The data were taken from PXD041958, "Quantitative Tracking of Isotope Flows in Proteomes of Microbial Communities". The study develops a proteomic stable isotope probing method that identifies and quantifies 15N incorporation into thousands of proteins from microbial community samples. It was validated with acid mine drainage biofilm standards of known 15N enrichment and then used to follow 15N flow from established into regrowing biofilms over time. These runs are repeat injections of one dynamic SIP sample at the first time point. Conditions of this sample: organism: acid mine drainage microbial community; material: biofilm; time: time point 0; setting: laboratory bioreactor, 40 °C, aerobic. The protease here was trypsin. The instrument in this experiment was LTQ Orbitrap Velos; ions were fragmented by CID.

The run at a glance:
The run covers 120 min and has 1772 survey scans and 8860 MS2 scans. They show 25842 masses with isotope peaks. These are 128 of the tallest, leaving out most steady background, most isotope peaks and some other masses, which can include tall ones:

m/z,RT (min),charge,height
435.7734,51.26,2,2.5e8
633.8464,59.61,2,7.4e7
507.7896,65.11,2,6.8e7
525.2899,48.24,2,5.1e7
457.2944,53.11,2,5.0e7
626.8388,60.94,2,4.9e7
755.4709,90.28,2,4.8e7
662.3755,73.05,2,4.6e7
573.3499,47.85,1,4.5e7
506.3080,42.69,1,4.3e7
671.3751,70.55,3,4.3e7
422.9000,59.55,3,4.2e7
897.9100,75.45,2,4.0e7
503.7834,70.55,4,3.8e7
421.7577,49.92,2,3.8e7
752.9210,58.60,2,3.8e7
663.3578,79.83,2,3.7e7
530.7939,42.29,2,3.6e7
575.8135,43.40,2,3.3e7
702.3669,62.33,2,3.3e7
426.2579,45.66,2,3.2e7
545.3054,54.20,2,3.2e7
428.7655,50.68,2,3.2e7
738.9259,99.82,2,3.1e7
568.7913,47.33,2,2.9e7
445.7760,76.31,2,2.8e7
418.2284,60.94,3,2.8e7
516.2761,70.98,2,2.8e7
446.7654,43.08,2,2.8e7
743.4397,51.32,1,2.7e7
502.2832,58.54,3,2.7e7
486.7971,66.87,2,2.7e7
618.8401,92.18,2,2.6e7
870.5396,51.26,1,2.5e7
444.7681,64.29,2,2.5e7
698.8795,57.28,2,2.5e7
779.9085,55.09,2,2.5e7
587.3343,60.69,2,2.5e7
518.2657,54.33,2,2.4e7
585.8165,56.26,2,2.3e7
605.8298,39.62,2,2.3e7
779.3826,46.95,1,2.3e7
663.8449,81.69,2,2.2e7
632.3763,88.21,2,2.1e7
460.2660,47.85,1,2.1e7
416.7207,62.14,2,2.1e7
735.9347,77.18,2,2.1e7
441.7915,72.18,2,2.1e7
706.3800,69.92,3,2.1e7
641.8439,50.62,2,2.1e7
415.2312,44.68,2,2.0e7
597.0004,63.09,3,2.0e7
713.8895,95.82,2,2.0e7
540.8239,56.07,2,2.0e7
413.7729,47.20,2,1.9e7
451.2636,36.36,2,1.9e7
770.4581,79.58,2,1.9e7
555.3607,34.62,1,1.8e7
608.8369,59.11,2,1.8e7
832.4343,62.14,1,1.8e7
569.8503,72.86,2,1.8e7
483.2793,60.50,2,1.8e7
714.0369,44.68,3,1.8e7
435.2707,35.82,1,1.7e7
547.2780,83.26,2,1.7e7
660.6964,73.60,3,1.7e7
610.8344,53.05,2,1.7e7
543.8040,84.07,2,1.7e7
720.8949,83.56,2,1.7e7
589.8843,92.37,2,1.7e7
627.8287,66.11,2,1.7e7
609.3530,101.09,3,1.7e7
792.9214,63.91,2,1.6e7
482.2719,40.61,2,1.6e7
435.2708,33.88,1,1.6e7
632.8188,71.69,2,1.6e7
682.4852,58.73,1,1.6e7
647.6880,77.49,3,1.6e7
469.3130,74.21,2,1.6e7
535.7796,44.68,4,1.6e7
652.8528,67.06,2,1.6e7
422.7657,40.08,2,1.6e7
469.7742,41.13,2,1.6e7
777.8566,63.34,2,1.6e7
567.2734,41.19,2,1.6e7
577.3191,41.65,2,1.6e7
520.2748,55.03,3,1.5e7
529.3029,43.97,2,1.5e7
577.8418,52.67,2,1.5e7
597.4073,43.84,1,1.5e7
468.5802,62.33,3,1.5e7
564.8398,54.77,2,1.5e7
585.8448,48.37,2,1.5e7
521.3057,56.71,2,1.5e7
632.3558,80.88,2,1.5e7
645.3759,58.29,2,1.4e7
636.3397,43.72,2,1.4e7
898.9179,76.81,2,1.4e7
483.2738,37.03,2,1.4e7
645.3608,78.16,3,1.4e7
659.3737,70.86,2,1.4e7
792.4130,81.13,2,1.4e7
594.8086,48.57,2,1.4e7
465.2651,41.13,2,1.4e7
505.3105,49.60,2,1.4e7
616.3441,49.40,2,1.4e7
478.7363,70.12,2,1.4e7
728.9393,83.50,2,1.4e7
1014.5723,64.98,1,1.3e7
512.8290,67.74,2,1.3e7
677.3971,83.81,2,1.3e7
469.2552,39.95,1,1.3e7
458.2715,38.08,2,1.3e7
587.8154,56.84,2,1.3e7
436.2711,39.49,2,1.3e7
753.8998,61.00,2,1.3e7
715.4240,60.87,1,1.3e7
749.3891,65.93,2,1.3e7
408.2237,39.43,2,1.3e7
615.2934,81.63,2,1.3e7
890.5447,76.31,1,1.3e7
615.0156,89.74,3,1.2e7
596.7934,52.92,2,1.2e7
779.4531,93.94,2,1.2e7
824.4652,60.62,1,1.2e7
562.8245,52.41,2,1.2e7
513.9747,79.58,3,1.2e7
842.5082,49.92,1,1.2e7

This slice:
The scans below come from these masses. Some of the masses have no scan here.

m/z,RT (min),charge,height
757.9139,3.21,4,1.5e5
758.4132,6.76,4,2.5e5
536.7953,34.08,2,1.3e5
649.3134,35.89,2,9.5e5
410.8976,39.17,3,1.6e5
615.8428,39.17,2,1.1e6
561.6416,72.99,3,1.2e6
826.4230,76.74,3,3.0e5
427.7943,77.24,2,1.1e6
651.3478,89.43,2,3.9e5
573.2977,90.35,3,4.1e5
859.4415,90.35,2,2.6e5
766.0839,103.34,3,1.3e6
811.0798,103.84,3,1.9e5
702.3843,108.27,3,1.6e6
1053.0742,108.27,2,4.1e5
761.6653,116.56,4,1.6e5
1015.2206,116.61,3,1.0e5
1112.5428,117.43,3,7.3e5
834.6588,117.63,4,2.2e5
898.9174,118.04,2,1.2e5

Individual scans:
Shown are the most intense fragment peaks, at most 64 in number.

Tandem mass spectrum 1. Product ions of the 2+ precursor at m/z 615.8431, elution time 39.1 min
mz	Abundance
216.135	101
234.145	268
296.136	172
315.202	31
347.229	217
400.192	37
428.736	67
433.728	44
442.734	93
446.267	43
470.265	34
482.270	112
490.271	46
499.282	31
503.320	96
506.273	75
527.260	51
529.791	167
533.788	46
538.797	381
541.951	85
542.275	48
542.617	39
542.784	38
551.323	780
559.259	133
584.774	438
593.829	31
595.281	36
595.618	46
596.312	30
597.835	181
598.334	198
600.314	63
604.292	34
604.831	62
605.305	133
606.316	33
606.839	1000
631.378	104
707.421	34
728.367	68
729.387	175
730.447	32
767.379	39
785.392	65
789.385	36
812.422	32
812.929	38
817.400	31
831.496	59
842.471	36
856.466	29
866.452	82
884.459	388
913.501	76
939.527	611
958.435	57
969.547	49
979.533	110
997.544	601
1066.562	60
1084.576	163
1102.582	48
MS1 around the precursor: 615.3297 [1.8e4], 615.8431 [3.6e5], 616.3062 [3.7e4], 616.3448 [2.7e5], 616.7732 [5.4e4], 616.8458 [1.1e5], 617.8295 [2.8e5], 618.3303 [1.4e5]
Peak assignments: y2 234.15, y3 347.23, y5 503.32, y7 631.38, y8 730.45, y9 831.50, y12^2+ 551.32, b4 400.19, b6 600.31, b8 728.37, b9 785.39, b10 884.46, b10^2+ 442.73, b11 997.54, b12 1084.58, y2-H2O 216.14, b9-H2O 767.38, b10-H2O 866.45, b10-H2O^2+ 433.73, b11-H2O 979.53, b11-H2O^2+ 490.27, b12-H2O 1066.56, b12-H2O^2+ 533.79, a10 856.47, a11 969.55, p-H2O^2+ 606.84
Call: EGGRTVGAGVISK
Assignment confidence: 0.99

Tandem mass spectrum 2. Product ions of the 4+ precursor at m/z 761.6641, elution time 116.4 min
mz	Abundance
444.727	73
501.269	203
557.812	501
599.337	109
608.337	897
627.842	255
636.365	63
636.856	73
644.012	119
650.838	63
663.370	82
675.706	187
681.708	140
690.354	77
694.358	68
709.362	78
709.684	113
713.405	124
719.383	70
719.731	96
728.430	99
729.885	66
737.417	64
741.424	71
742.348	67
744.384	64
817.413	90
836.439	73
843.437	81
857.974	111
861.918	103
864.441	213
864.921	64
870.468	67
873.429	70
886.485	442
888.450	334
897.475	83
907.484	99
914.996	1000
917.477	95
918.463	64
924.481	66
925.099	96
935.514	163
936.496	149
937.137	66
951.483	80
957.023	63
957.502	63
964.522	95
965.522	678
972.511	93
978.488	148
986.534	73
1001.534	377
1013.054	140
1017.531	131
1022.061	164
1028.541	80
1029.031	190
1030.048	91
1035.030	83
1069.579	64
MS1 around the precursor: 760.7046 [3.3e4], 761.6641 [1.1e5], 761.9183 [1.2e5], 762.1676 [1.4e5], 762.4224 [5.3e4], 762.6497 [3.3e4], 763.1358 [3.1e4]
Peak assignments: y11^2+ 636.37, y13^2+ 728.43, y15^2+ 857.97, y16^2+ 886.49, y17^2+ 915.00, y18^2+ 965.52, y18^3+ 644.01, y19^2+ 1022.06, y19^3+ 681.71, b7 817.41, b8 888.45, b8^2+ 444.73, b9 1001.53, b9^2+ 501.27, b10^2+ 557.81, b11^2+ 608.34, b18^2+ 951.48, y5-NH3 599.34, y12-NH3^2+ 663.37, y19-H2O^2+ 1013.05, b12-H2O^2+ 627.84
Call: KAM[+15.9949]LEDIAILTGGQMIAEDLGLKLENLK
Assignment confidence: 0.90

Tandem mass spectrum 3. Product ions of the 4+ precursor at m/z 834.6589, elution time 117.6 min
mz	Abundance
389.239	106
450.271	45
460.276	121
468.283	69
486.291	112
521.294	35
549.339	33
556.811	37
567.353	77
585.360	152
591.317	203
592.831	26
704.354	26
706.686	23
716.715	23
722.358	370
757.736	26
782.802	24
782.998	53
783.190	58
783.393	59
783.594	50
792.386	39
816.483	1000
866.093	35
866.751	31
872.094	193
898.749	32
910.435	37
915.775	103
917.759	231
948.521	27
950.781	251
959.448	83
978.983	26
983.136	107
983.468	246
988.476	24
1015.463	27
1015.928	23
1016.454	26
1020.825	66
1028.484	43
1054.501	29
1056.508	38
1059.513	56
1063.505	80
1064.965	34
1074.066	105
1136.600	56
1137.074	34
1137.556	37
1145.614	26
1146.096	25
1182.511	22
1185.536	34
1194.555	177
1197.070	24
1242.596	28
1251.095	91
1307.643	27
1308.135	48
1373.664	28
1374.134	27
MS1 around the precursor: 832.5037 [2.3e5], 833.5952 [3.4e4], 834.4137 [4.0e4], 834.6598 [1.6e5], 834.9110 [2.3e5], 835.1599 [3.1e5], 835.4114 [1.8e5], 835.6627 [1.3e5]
Peak assignments: y3 389.24, y4 460.28, y5 591.32, y6 722.36, y8 948.52, y19^2+ 1059.51, y19^3+ 706.69, y22^2+ 1197.07, y25^3+ 898.75, y26^3+ 917.76, y27^3+ 950.78, y28^3+ 988.48, b5 486.29, b6 585.36, b22^2+ 1063.51, b24^2+ 1194.56, b25^2+ 1251.10, b26^2+ 1307.64, y6-H2O 704.35, b5-H2O 468.28, b6-H2O 567.35, b22-H2O^2+ 1054.50, b26^2+ isotope 1308.14
Call: GLTTLVGDEGGFAPSLASHDEAFDLLMMAIEK
Assignment confidence: 0.90

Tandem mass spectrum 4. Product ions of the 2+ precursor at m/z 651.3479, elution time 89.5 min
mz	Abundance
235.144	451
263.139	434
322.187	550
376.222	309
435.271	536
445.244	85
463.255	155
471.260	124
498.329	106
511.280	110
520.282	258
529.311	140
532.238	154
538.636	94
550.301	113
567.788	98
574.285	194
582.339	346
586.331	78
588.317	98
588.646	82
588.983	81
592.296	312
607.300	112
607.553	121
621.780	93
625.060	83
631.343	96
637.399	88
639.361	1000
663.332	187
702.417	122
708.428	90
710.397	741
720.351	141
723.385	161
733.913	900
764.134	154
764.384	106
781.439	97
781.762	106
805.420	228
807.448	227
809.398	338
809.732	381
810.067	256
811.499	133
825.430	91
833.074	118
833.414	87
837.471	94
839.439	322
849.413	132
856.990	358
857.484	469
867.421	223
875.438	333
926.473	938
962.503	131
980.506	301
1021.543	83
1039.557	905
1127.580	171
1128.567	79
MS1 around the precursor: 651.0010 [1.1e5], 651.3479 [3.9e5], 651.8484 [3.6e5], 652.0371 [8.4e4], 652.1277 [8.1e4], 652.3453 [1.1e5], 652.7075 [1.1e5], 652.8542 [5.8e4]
Peak assignments: y2 322.19, y3 435.27, y4 582.34, y5 639.36, y6 710.40, y7 839.44, y8 926.47, y9 1039.56, y9^2+ 520.28, b2 263.14, b3 376.22, b4 463.26, b5 592.30, b6 663.33, b7 720.35, b8 867.42, b9 980.51, b10 1127.58, y9-H2O 1021.54, y9-H2O^2+ 511.28, b4-H2O 445.24, b5-H2O 574.29, b8-H2O 849.41, b9-H2O 962.50, a2 235.14
Call: VYLSQ[+0.9840]AGFLFR
Assignment confidence: 0.99

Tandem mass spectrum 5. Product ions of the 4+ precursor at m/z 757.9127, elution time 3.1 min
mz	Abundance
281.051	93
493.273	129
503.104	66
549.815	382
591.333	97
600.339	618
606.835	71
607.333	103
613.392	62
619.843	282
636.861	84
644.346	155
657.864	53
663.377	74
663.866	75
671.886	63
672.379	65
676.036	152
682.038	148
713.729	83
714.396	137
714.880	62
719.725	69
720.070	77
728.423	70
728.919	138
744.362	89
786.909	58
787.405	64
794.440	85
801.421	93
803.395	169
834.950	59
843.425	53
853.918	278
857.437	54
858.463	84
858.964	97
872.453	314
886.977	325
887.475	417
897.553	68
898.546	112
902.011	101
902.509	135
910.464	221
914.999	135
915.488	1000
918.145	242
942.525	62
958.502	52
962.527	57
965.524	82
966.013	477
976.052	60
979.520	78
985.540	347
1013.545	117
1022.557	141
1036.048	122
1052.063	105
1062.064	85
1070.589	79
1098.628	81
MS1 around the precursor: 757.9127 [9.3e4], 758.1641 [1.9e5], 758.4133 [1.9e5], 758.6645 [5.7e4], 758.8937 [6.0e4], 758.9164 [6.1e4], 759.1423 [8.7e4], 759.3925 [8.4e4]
Peak assignments: y11^2+ 636.86, y12^2+ 672.38, y13^2+ 728.92, y14^2+ 794.44, y15^2+ 858.46, y16^2+ 886.98, y17^2+ 915.49, y18^2+ 966.01, y18^3+ 644.35, y19^2+ 1022.56, y19^3+ 682.04, y20^3+ 719.73, b7 801.42, b8 872.45, b9 985.54, b9^2+ 493.27, b10 1098.63, b10^2+ 549.82, b11^2+ 600.34, b15^2+ 786.91, y6-NH3 728.42, y8-H2O 897.55, y12-H2O^2+ 663.38, y12-NH3^2+ 663.87, y19-H2O^2+ 1013.55, y20-NH3^2+ 1070.59, b11-H2O^2+ 591.33, b12-H2O^2+ 619.84, b16-NH3^2+ 834.95, b15^2+ isotope 787.41, y15^2+ isotope 858.96, y16^2+ isotope 887.48
Call: KAMLEDIAILTGGQMIAEDLGLKLEN[+0.9840]LK
Assignment confidence: 0.70
Competing matches: something else, probability 0.30

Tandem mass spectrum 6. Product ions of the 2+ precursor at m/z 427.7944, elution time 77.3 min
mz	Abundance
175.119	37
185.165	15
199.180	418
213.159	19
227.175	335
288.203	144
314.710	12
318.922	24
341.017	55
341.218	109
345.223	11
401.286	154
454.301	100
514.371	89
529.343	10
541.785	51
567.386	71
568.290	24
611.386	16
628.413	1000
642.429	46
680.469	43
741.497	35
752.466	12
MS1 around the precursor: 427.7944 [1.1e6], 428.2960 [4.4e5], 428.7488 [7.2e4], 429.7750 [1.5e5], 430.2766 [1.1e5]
Peak assignments: y1 175.12, y2 288.20, y3 401.29, y4 514.37, y5 628.41, y5^2+ 314.71, y6 741.50, b2 227.18, b3 341.22, b4 454.30, b5 567.39, b6 680.47, y5-NH3 611.39, a2 199.18
Call: IINLLLR
Assignment confidence: 0.45
Competing matches: LLNLLLR, probability 0.45
I/L variants: identical fragment masses.

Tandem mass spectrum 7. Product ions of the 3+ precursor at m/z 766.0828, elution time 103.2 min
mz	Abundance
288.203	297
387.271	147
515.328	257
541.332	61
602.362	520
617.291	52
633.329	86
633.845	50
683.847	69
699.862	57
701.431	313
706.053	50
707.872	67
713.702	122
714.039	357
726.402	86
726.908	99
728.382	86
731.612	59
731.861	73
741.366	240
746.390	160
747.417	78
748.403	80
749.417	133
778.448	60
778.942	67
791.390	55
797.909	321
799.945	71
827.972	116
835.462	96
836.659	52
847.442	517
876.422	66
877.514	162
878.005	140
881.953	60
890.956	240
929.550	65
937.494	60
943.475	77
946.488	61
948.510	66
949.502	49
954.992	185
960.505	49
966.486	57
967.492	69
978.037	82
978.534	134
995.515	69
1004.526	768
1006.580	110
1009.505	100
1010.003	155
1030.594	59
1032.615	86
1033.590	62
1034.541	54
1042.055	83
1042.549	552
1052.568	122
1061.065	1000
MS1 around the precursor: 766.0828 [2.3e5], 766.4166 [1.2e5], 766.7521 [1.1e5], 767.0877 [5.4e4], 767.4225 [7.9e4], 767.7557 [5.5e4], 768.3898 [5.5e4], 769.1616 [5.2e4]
Peak assignments: y2 288.20, y3 387.27, y4 515.33, y5 602.36, y6 701.43, y9 1030.59, b12^2+ 633.33, b13^2+ 683.85, b14^2+ 741.37, b15^2+ 797.91, b16^2+ 847.44, b17^2+ 890.96, b18^2+ 954.99, b19^2+ 1004.53, b20^2+ 1061.07, b17-H2O^2+ 881.95, b19-H2O^2+ 995.52
Call: AFALGPTHEEVITDLVSQVIR via the M+1 peak
Assignment confidence: 0.90

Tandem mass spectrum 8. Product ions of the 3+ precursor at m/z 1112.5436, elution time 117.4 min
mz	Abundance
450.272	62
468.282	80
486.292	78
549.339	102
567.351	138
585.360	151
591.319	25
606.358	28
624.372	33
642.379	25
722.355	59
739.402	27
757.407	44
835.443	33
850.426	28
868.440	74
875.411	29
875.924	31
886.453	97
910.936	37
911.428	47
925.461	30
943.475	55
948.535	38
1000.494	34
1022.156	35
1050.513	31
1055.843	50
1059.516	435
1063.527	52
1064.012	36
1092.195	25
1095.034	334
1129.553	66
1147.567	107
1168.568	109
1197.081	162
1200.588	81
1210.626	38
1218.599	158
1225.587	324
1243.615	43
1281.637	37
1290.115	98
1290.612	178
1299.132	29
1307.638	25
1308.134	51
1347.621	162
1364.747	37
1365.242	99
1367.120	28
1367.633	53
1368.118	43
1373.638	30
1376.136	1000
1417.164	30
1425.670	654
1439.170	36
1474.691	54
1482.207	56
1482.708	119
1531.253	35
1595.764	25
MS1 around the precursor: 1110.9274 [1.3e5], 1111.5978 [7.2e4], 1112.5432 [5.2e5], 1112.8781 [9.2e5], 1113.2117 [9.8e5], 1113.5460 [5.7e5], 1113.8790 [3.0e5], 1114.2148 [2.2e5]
Same neutral mass as scan 3, in a different charge state and at about the same time. Recurring here: scan 3's b5, b6, b26^2+, y5, y6, y8, y19^2+ and y22^2+.
Peak assignments: y5 591.32, y6 722.36, y7 835.44, y8 948.54, y10 1210.63, y15^2+ 875.41, y16^2+ 910.94, y19^2+ 1059.52, y20^2+ 1095.03, y21^2+ 1168.57, y22^2+ 1197.08, y23^2+ 1225.59, y24^2+ 1290.12, y25^2+ 1347.62, y26^2+ 1376.14, y27^2+ 1425.67, y28^2+ 1482.21, y29^3+ 1022.16, y30^3+ 1055.84, b5 486.29, b6 585.36, b7 642.38, b8 757.41, b9 886.45, b10 943.48, b11 1000.49, b12 1147.57, b13 1218.60, b26^2+ 1307.64, y19-H2O^2+ 1050.51, y26-H2O^2+ 1367.12, y26-NH3^2+ 1367.63, y27-NH3^2+ 1417.16, b5-H2O 468.28, b6-H2O 567.35, b7-H2O 624.37, b8-H2O 739.40, b9-H2O 868.44, b10-H2O 925.46, b12-H2O 1129.55, b13-H2O 1200.59, y24^2+ isotope 1290.61, b26^2+ isotope 1308.13, y28^2+ isotope 1482.71
Call: GLTTLVGDEGGFAPSLASHDEAFDLLMMAIEK
Assignment confidence: 0.99

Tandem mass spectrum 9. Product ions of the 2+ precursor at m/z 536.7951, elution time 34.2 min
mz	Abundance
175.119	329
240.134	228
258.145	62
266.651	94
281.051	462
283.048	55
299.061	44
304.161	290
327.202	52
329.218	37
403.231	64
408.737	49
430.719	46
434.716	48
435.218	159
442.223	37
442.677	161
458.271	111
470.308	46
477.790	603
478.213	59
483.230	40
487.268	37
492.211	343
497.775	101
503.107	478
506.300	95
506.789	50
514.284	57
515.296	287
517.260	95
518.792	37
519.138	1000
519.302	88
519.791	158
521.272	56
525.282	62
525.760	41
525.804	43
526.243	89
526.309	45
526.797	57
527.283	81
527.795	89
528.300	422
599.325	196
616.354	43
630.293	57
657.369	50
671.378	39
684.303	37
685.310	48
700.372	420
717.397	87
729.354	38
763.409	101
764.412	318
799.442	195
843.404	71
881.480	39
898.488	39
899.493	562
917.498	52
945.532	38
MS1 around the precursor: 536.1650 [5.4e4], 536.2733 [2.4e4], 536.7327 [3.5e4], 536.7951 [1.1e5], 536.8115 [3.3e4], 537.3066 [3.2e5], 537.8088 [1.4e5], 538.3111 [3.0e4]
Peak assignments: no assignments
Call: none found

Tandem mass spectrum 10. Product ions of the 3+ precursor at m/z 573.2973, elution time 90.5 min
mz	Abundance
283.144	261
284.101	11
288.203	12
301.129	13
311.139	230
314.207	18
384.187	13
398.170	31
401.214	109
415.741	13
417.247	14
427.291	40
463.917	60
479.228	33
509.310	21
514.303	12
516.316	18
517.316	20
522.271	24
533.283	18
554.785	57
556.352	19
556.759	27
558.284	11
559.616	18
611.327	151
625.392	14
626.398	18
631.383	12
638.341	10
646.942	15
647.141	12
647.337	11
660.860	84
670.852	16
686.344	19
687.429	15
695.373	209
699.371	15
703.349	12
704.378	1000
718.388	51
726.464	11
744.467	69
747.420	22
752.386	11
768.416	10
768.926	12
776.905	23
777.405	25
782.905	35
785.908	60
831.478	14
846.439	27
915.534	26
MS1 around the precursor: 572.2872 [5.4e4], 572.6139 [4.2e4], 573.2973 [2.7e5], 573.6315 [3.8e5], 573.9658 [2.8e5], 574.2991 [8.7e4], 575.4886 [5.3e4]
Peak assignments: y7^2+ 415.74, y9^2+ 554.79, y10^2+ 611.33, y11^2+ 660.86, y12^2+ 704.38, y13^2+ 785.91, b2 311.14, b3 398.17, y12-H2O^2+ 695.37, y13-H2O^2+ 776.91, b4-H2O 479.23, a2 283.14, y13-H2O^2+ isotope 777.41
Call: FYSVIYDAIEDVRK
Assignment confidence: 0.99

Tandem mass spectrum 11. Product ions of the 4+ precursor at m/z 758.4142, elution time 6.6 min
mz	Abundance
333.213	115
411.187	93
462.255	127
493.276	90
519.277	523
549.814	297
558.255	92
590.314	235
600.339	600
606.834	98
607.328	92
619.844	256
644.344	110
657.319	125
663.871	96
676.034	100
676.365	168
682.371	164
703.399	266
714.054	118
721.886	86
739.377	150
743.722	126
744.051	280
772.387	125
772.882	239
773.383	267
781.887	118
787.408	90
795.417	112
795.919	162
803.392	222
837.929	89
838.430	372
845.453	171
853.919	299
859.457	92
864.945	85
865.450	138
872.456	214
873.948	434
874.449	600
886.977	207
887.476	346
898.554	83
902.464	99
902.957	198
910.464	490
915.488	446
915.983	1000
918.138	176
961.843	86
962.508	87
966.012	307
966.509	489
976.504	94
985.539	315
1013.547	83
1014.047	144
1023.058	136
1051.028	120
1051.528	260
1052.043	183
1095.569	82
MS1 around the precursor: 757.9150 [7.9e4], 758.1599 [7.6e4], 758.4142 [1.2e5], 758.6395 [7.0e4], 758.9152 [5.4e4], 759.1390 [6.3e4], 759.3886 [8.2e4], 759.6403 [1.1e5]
Peak assignments: no assignments
Call: not identified

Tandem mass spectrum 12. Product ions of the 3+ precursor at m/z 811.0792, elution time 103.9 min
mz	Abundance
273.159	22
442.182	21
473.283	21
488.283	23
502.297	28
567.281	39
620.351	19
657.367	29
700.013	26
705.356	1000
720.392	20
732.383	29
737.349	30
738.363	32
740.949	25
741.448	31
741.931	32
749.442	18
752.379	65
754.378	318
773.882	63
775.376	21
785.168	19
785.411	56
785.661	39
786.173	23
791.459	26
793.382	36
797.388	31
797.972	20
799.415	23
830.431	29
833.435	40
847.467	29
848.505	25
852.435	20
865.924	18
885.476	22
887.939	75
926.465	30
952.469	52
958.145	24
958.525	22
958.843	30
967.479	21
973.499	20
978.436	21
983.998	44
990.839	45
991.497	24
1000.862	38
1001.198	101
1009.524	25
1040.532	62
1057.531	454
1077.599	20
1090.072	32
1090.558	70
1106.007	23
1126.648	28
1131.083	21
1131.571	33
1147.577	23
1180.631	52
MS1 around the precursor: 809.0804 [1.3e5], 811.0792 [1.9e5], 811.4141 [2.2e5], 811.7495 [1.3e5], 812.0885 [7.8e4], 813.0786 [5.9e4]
Peak assignments: y8 978.44, y14^2+ 773.88, y15^2+ 830.43, y16^2+ 887.94, y17^2+ 952.47, y19^2+ 1057.53, y19^3+ 705.36, y20^2+ 1131.08, b6 657.37, b8 885.48, b7-H2O 754.38, b10-H2O 1077.60
Call: GLFPLEDLPLTGLSPDYGHFSR
Assignment confidence: 0.90

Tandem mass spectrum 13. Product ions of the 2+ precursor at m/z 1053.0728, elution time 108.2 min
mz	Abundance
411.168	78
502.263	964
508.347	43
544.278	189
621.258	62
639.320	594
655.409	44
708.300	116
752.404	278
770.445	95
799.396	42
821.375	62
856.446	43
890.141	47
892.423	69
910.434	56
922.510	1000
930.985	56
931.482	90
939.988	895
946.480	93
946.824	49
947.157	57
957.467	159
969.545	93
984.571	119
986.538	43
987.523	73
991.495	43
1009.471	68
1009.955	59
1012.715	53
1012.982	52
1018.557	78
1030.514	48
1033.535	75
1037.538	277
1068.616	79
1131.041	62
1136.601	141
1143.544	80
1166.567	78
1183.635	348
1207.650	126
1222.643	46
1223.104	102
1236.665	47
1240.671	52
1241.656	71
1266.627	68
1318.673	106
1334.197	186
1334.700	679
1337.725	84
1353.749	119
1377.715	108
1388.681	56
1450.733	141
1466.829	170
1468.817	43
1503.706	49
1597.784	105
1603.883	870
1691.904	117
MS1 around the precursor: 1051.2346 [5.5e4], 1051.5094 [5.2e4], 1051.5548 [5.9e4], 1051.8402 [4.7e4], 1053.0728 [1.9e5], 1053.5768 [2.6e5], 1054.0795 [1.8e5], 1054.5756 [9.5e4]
Peak assignments: y4 502.26, y5 639.32, y6 752.40, y8 922.51, y9 1037.54, y10 1136.60, y11 1207.65, y13 1450.73, y14 1597.78, y14^2+ 799.40, y17^2+ 939.99, b5 508.35, b6 655.41, b7 770.45, b9 969.55, b10 1068.62, b11 1183.64, b12 1240.67, b13 1353.75, b14 1466.83, b15 1603.88, y12-NH3 1318.67, y17-H2O^2+ 930.99, y17-NH3^2+ 931.48, y18-H2O^2+ 987.52, b12-H2O 1222.64, int(PALFD) 544.28
Call: LLPALFDQAVDGLLHPETR
Assignment confidence: 0.99

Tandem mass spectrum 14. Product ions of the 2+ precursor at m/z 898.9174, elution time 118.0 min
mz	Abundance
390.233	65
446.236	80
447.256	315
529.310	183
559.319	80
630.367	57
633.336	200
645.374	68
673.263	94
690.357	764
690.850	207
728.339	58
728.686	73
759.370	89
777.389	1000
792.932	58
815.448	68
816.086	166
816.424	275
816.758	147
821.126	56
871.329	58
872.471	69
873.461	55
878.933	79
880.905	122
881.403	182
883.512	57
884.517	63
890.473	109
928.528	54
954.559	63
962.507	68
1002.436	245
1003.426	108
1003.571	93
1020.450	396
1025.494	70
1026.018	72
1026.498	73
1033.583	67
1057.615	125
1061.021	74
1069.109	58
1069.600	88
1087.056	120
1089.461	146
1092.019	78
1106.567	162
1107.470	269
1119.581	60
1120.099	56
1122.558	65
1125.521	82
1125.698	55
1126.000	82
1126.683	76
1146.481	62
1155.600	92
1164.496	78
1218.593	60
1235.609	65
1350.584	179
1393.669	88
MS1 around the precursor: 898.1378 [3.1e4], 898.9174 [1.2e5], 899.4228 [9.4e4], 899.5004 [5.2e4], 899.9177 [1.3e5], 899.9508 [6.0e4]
Peak assignments: no assignments
Call: not identified

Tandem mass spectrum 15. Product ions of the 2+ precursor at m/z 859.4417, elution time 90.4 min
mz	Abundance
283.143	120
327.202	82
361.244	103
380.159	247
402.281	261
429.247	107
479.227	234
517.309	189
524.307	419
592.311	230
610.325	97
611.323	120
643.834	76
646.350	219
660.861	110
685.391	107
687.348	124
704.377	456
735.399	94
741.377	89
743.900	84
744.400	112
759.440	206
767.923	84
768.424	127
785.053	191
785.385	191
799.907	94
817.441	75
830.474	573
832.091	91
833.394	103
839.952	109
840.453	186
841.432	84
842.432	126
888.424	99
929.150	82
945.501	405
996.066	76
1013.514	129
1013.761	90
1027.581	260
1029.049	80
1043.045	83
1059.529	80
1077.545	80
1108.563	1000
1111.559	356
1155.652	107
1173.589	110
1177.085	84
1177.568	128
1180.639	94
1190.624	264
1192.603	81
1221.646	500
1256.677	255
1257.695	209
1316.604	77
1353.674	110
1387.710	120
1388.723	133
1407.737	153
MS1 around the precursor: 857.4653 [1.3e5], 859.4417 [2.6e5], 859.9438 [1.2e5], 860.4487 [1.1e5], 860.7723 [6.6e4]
The same neutral mass as scan 10, in a different charge state and at about the same time. Shared peaks include that scan's y10^2+, y11^2+ and y12^2+.
Peak assignments: y3 402.28, y4 517.31, y5 646.35, y6 759.44, y7 830.47, y8 945.50, y9 1108.56, y10 1221.65, y10^2+ 611.32, y11^2+ 660.86, y12 1407.74, y12^2+ 704.38, b5 610.33, b7 888.42, b11 1316.60, b3-H2O 380.16, b4-H2O 479.23, b5-H2O 592.31, a2 283.14
Call: FYSVIYDAIEDVRK
Assignment confidence: 0.99

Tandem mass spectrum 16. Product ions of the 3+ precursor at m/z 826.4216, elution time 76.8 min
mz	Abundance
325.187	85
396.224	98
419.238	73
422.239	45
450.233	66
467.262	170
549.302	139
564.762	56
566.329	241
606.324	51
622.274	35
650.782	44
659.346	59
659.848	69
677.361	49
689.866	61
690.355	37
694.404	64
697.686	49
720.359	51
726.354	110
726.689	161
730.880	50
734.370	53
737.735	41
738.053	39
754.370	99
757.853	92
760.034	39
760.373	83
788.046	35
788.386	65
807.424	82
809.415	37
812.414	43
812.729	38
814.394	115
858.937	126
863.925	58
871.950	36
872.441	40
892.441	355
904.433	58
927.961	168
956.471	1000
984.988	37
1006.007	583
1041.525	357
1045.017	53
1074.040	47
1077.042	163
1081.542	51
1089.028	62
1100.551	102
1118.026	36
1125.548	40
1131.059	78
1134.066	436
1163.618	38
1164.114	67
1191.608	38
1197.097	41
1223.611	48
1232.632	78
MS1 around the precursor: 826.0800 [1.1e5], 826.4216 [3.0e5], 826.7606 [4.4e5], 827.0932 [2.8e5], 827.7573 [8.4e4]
Peak assignments: y9 904.43, y11^2+ 564.76, y12^2+ 622.27, y13^2+ 650.78, y15^2+ 757.85, y16^2+ 814.39, y17^2+ 863.93, y18^2+ 892.44, y19^2+ 927.96, y20^2+ 956.47, y21^2+ 1006.01, y22^2+ 1041.53, y23^2+ 1077.04, y24^2+ 1134.07, b3 325.19, b4 396.22, b5 467.26, b6 566.33, y24-NH3^2+ 1125.55, b5-NH3 450.23, b6-NH3 549.30, b7-NH3 606.32, b8-NH3 677.36, b18-NH3^2+ 807.42
Call: PLNAAVGAGVLTLGDSHGGAIEQCAR
Assignment confidence: 0.99

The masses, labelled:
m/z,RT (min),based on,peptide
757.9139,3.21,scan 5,KAMLEDIAILTGGQMIAEDLGLKLEN[+0.9840]LK (uncertain)
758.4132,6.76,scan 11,not assigned
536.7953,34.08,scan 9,not assigned
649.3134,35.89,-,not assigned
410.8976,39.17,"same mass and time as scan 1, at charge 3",EGGRTVGAGVISK
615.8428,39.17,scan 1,EGGRTVGAGVISK
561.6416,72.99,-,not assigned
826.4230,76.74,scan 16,PLNAAVGAGVLTLGDSHGGAIEQCAR
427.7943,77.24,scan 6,IINLLLR (I or L uncertain)
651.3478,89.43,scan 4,VYLSQ[+0.9840]AGFLFR
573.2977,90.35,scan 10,FYSVIYDAIEDVRK
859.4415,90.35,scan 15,FYSVIYDAIEDVRK
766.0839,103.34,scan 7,AFALGPTHEEVITDLVSQVIR via the M+1 peak
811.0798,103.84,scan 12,GLFPLEDLPLTGLSPDYGHFSR
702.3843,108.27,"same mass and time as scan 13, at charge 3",LLPALFDQAVDGLLHPETR
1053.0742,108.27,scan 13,LLPALFDQAVDGLLHPETR
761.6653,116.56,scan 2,KAM[+15.9949]LEDIAILTGGQMIAEDLGLKLENLK
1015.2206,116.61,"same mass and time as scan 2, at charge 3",KAM[+15.9949]LEDIAILTGGQMIAEDLGLKLENLK
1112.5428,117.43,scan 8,GLTTLVGDEGGFAPSLASHDEAFDLLMMAIEK
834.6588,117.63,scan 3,GLTTLVGDEGGFAPSLASHDEAFDLLMMAIEK
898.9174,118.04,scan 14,not assigned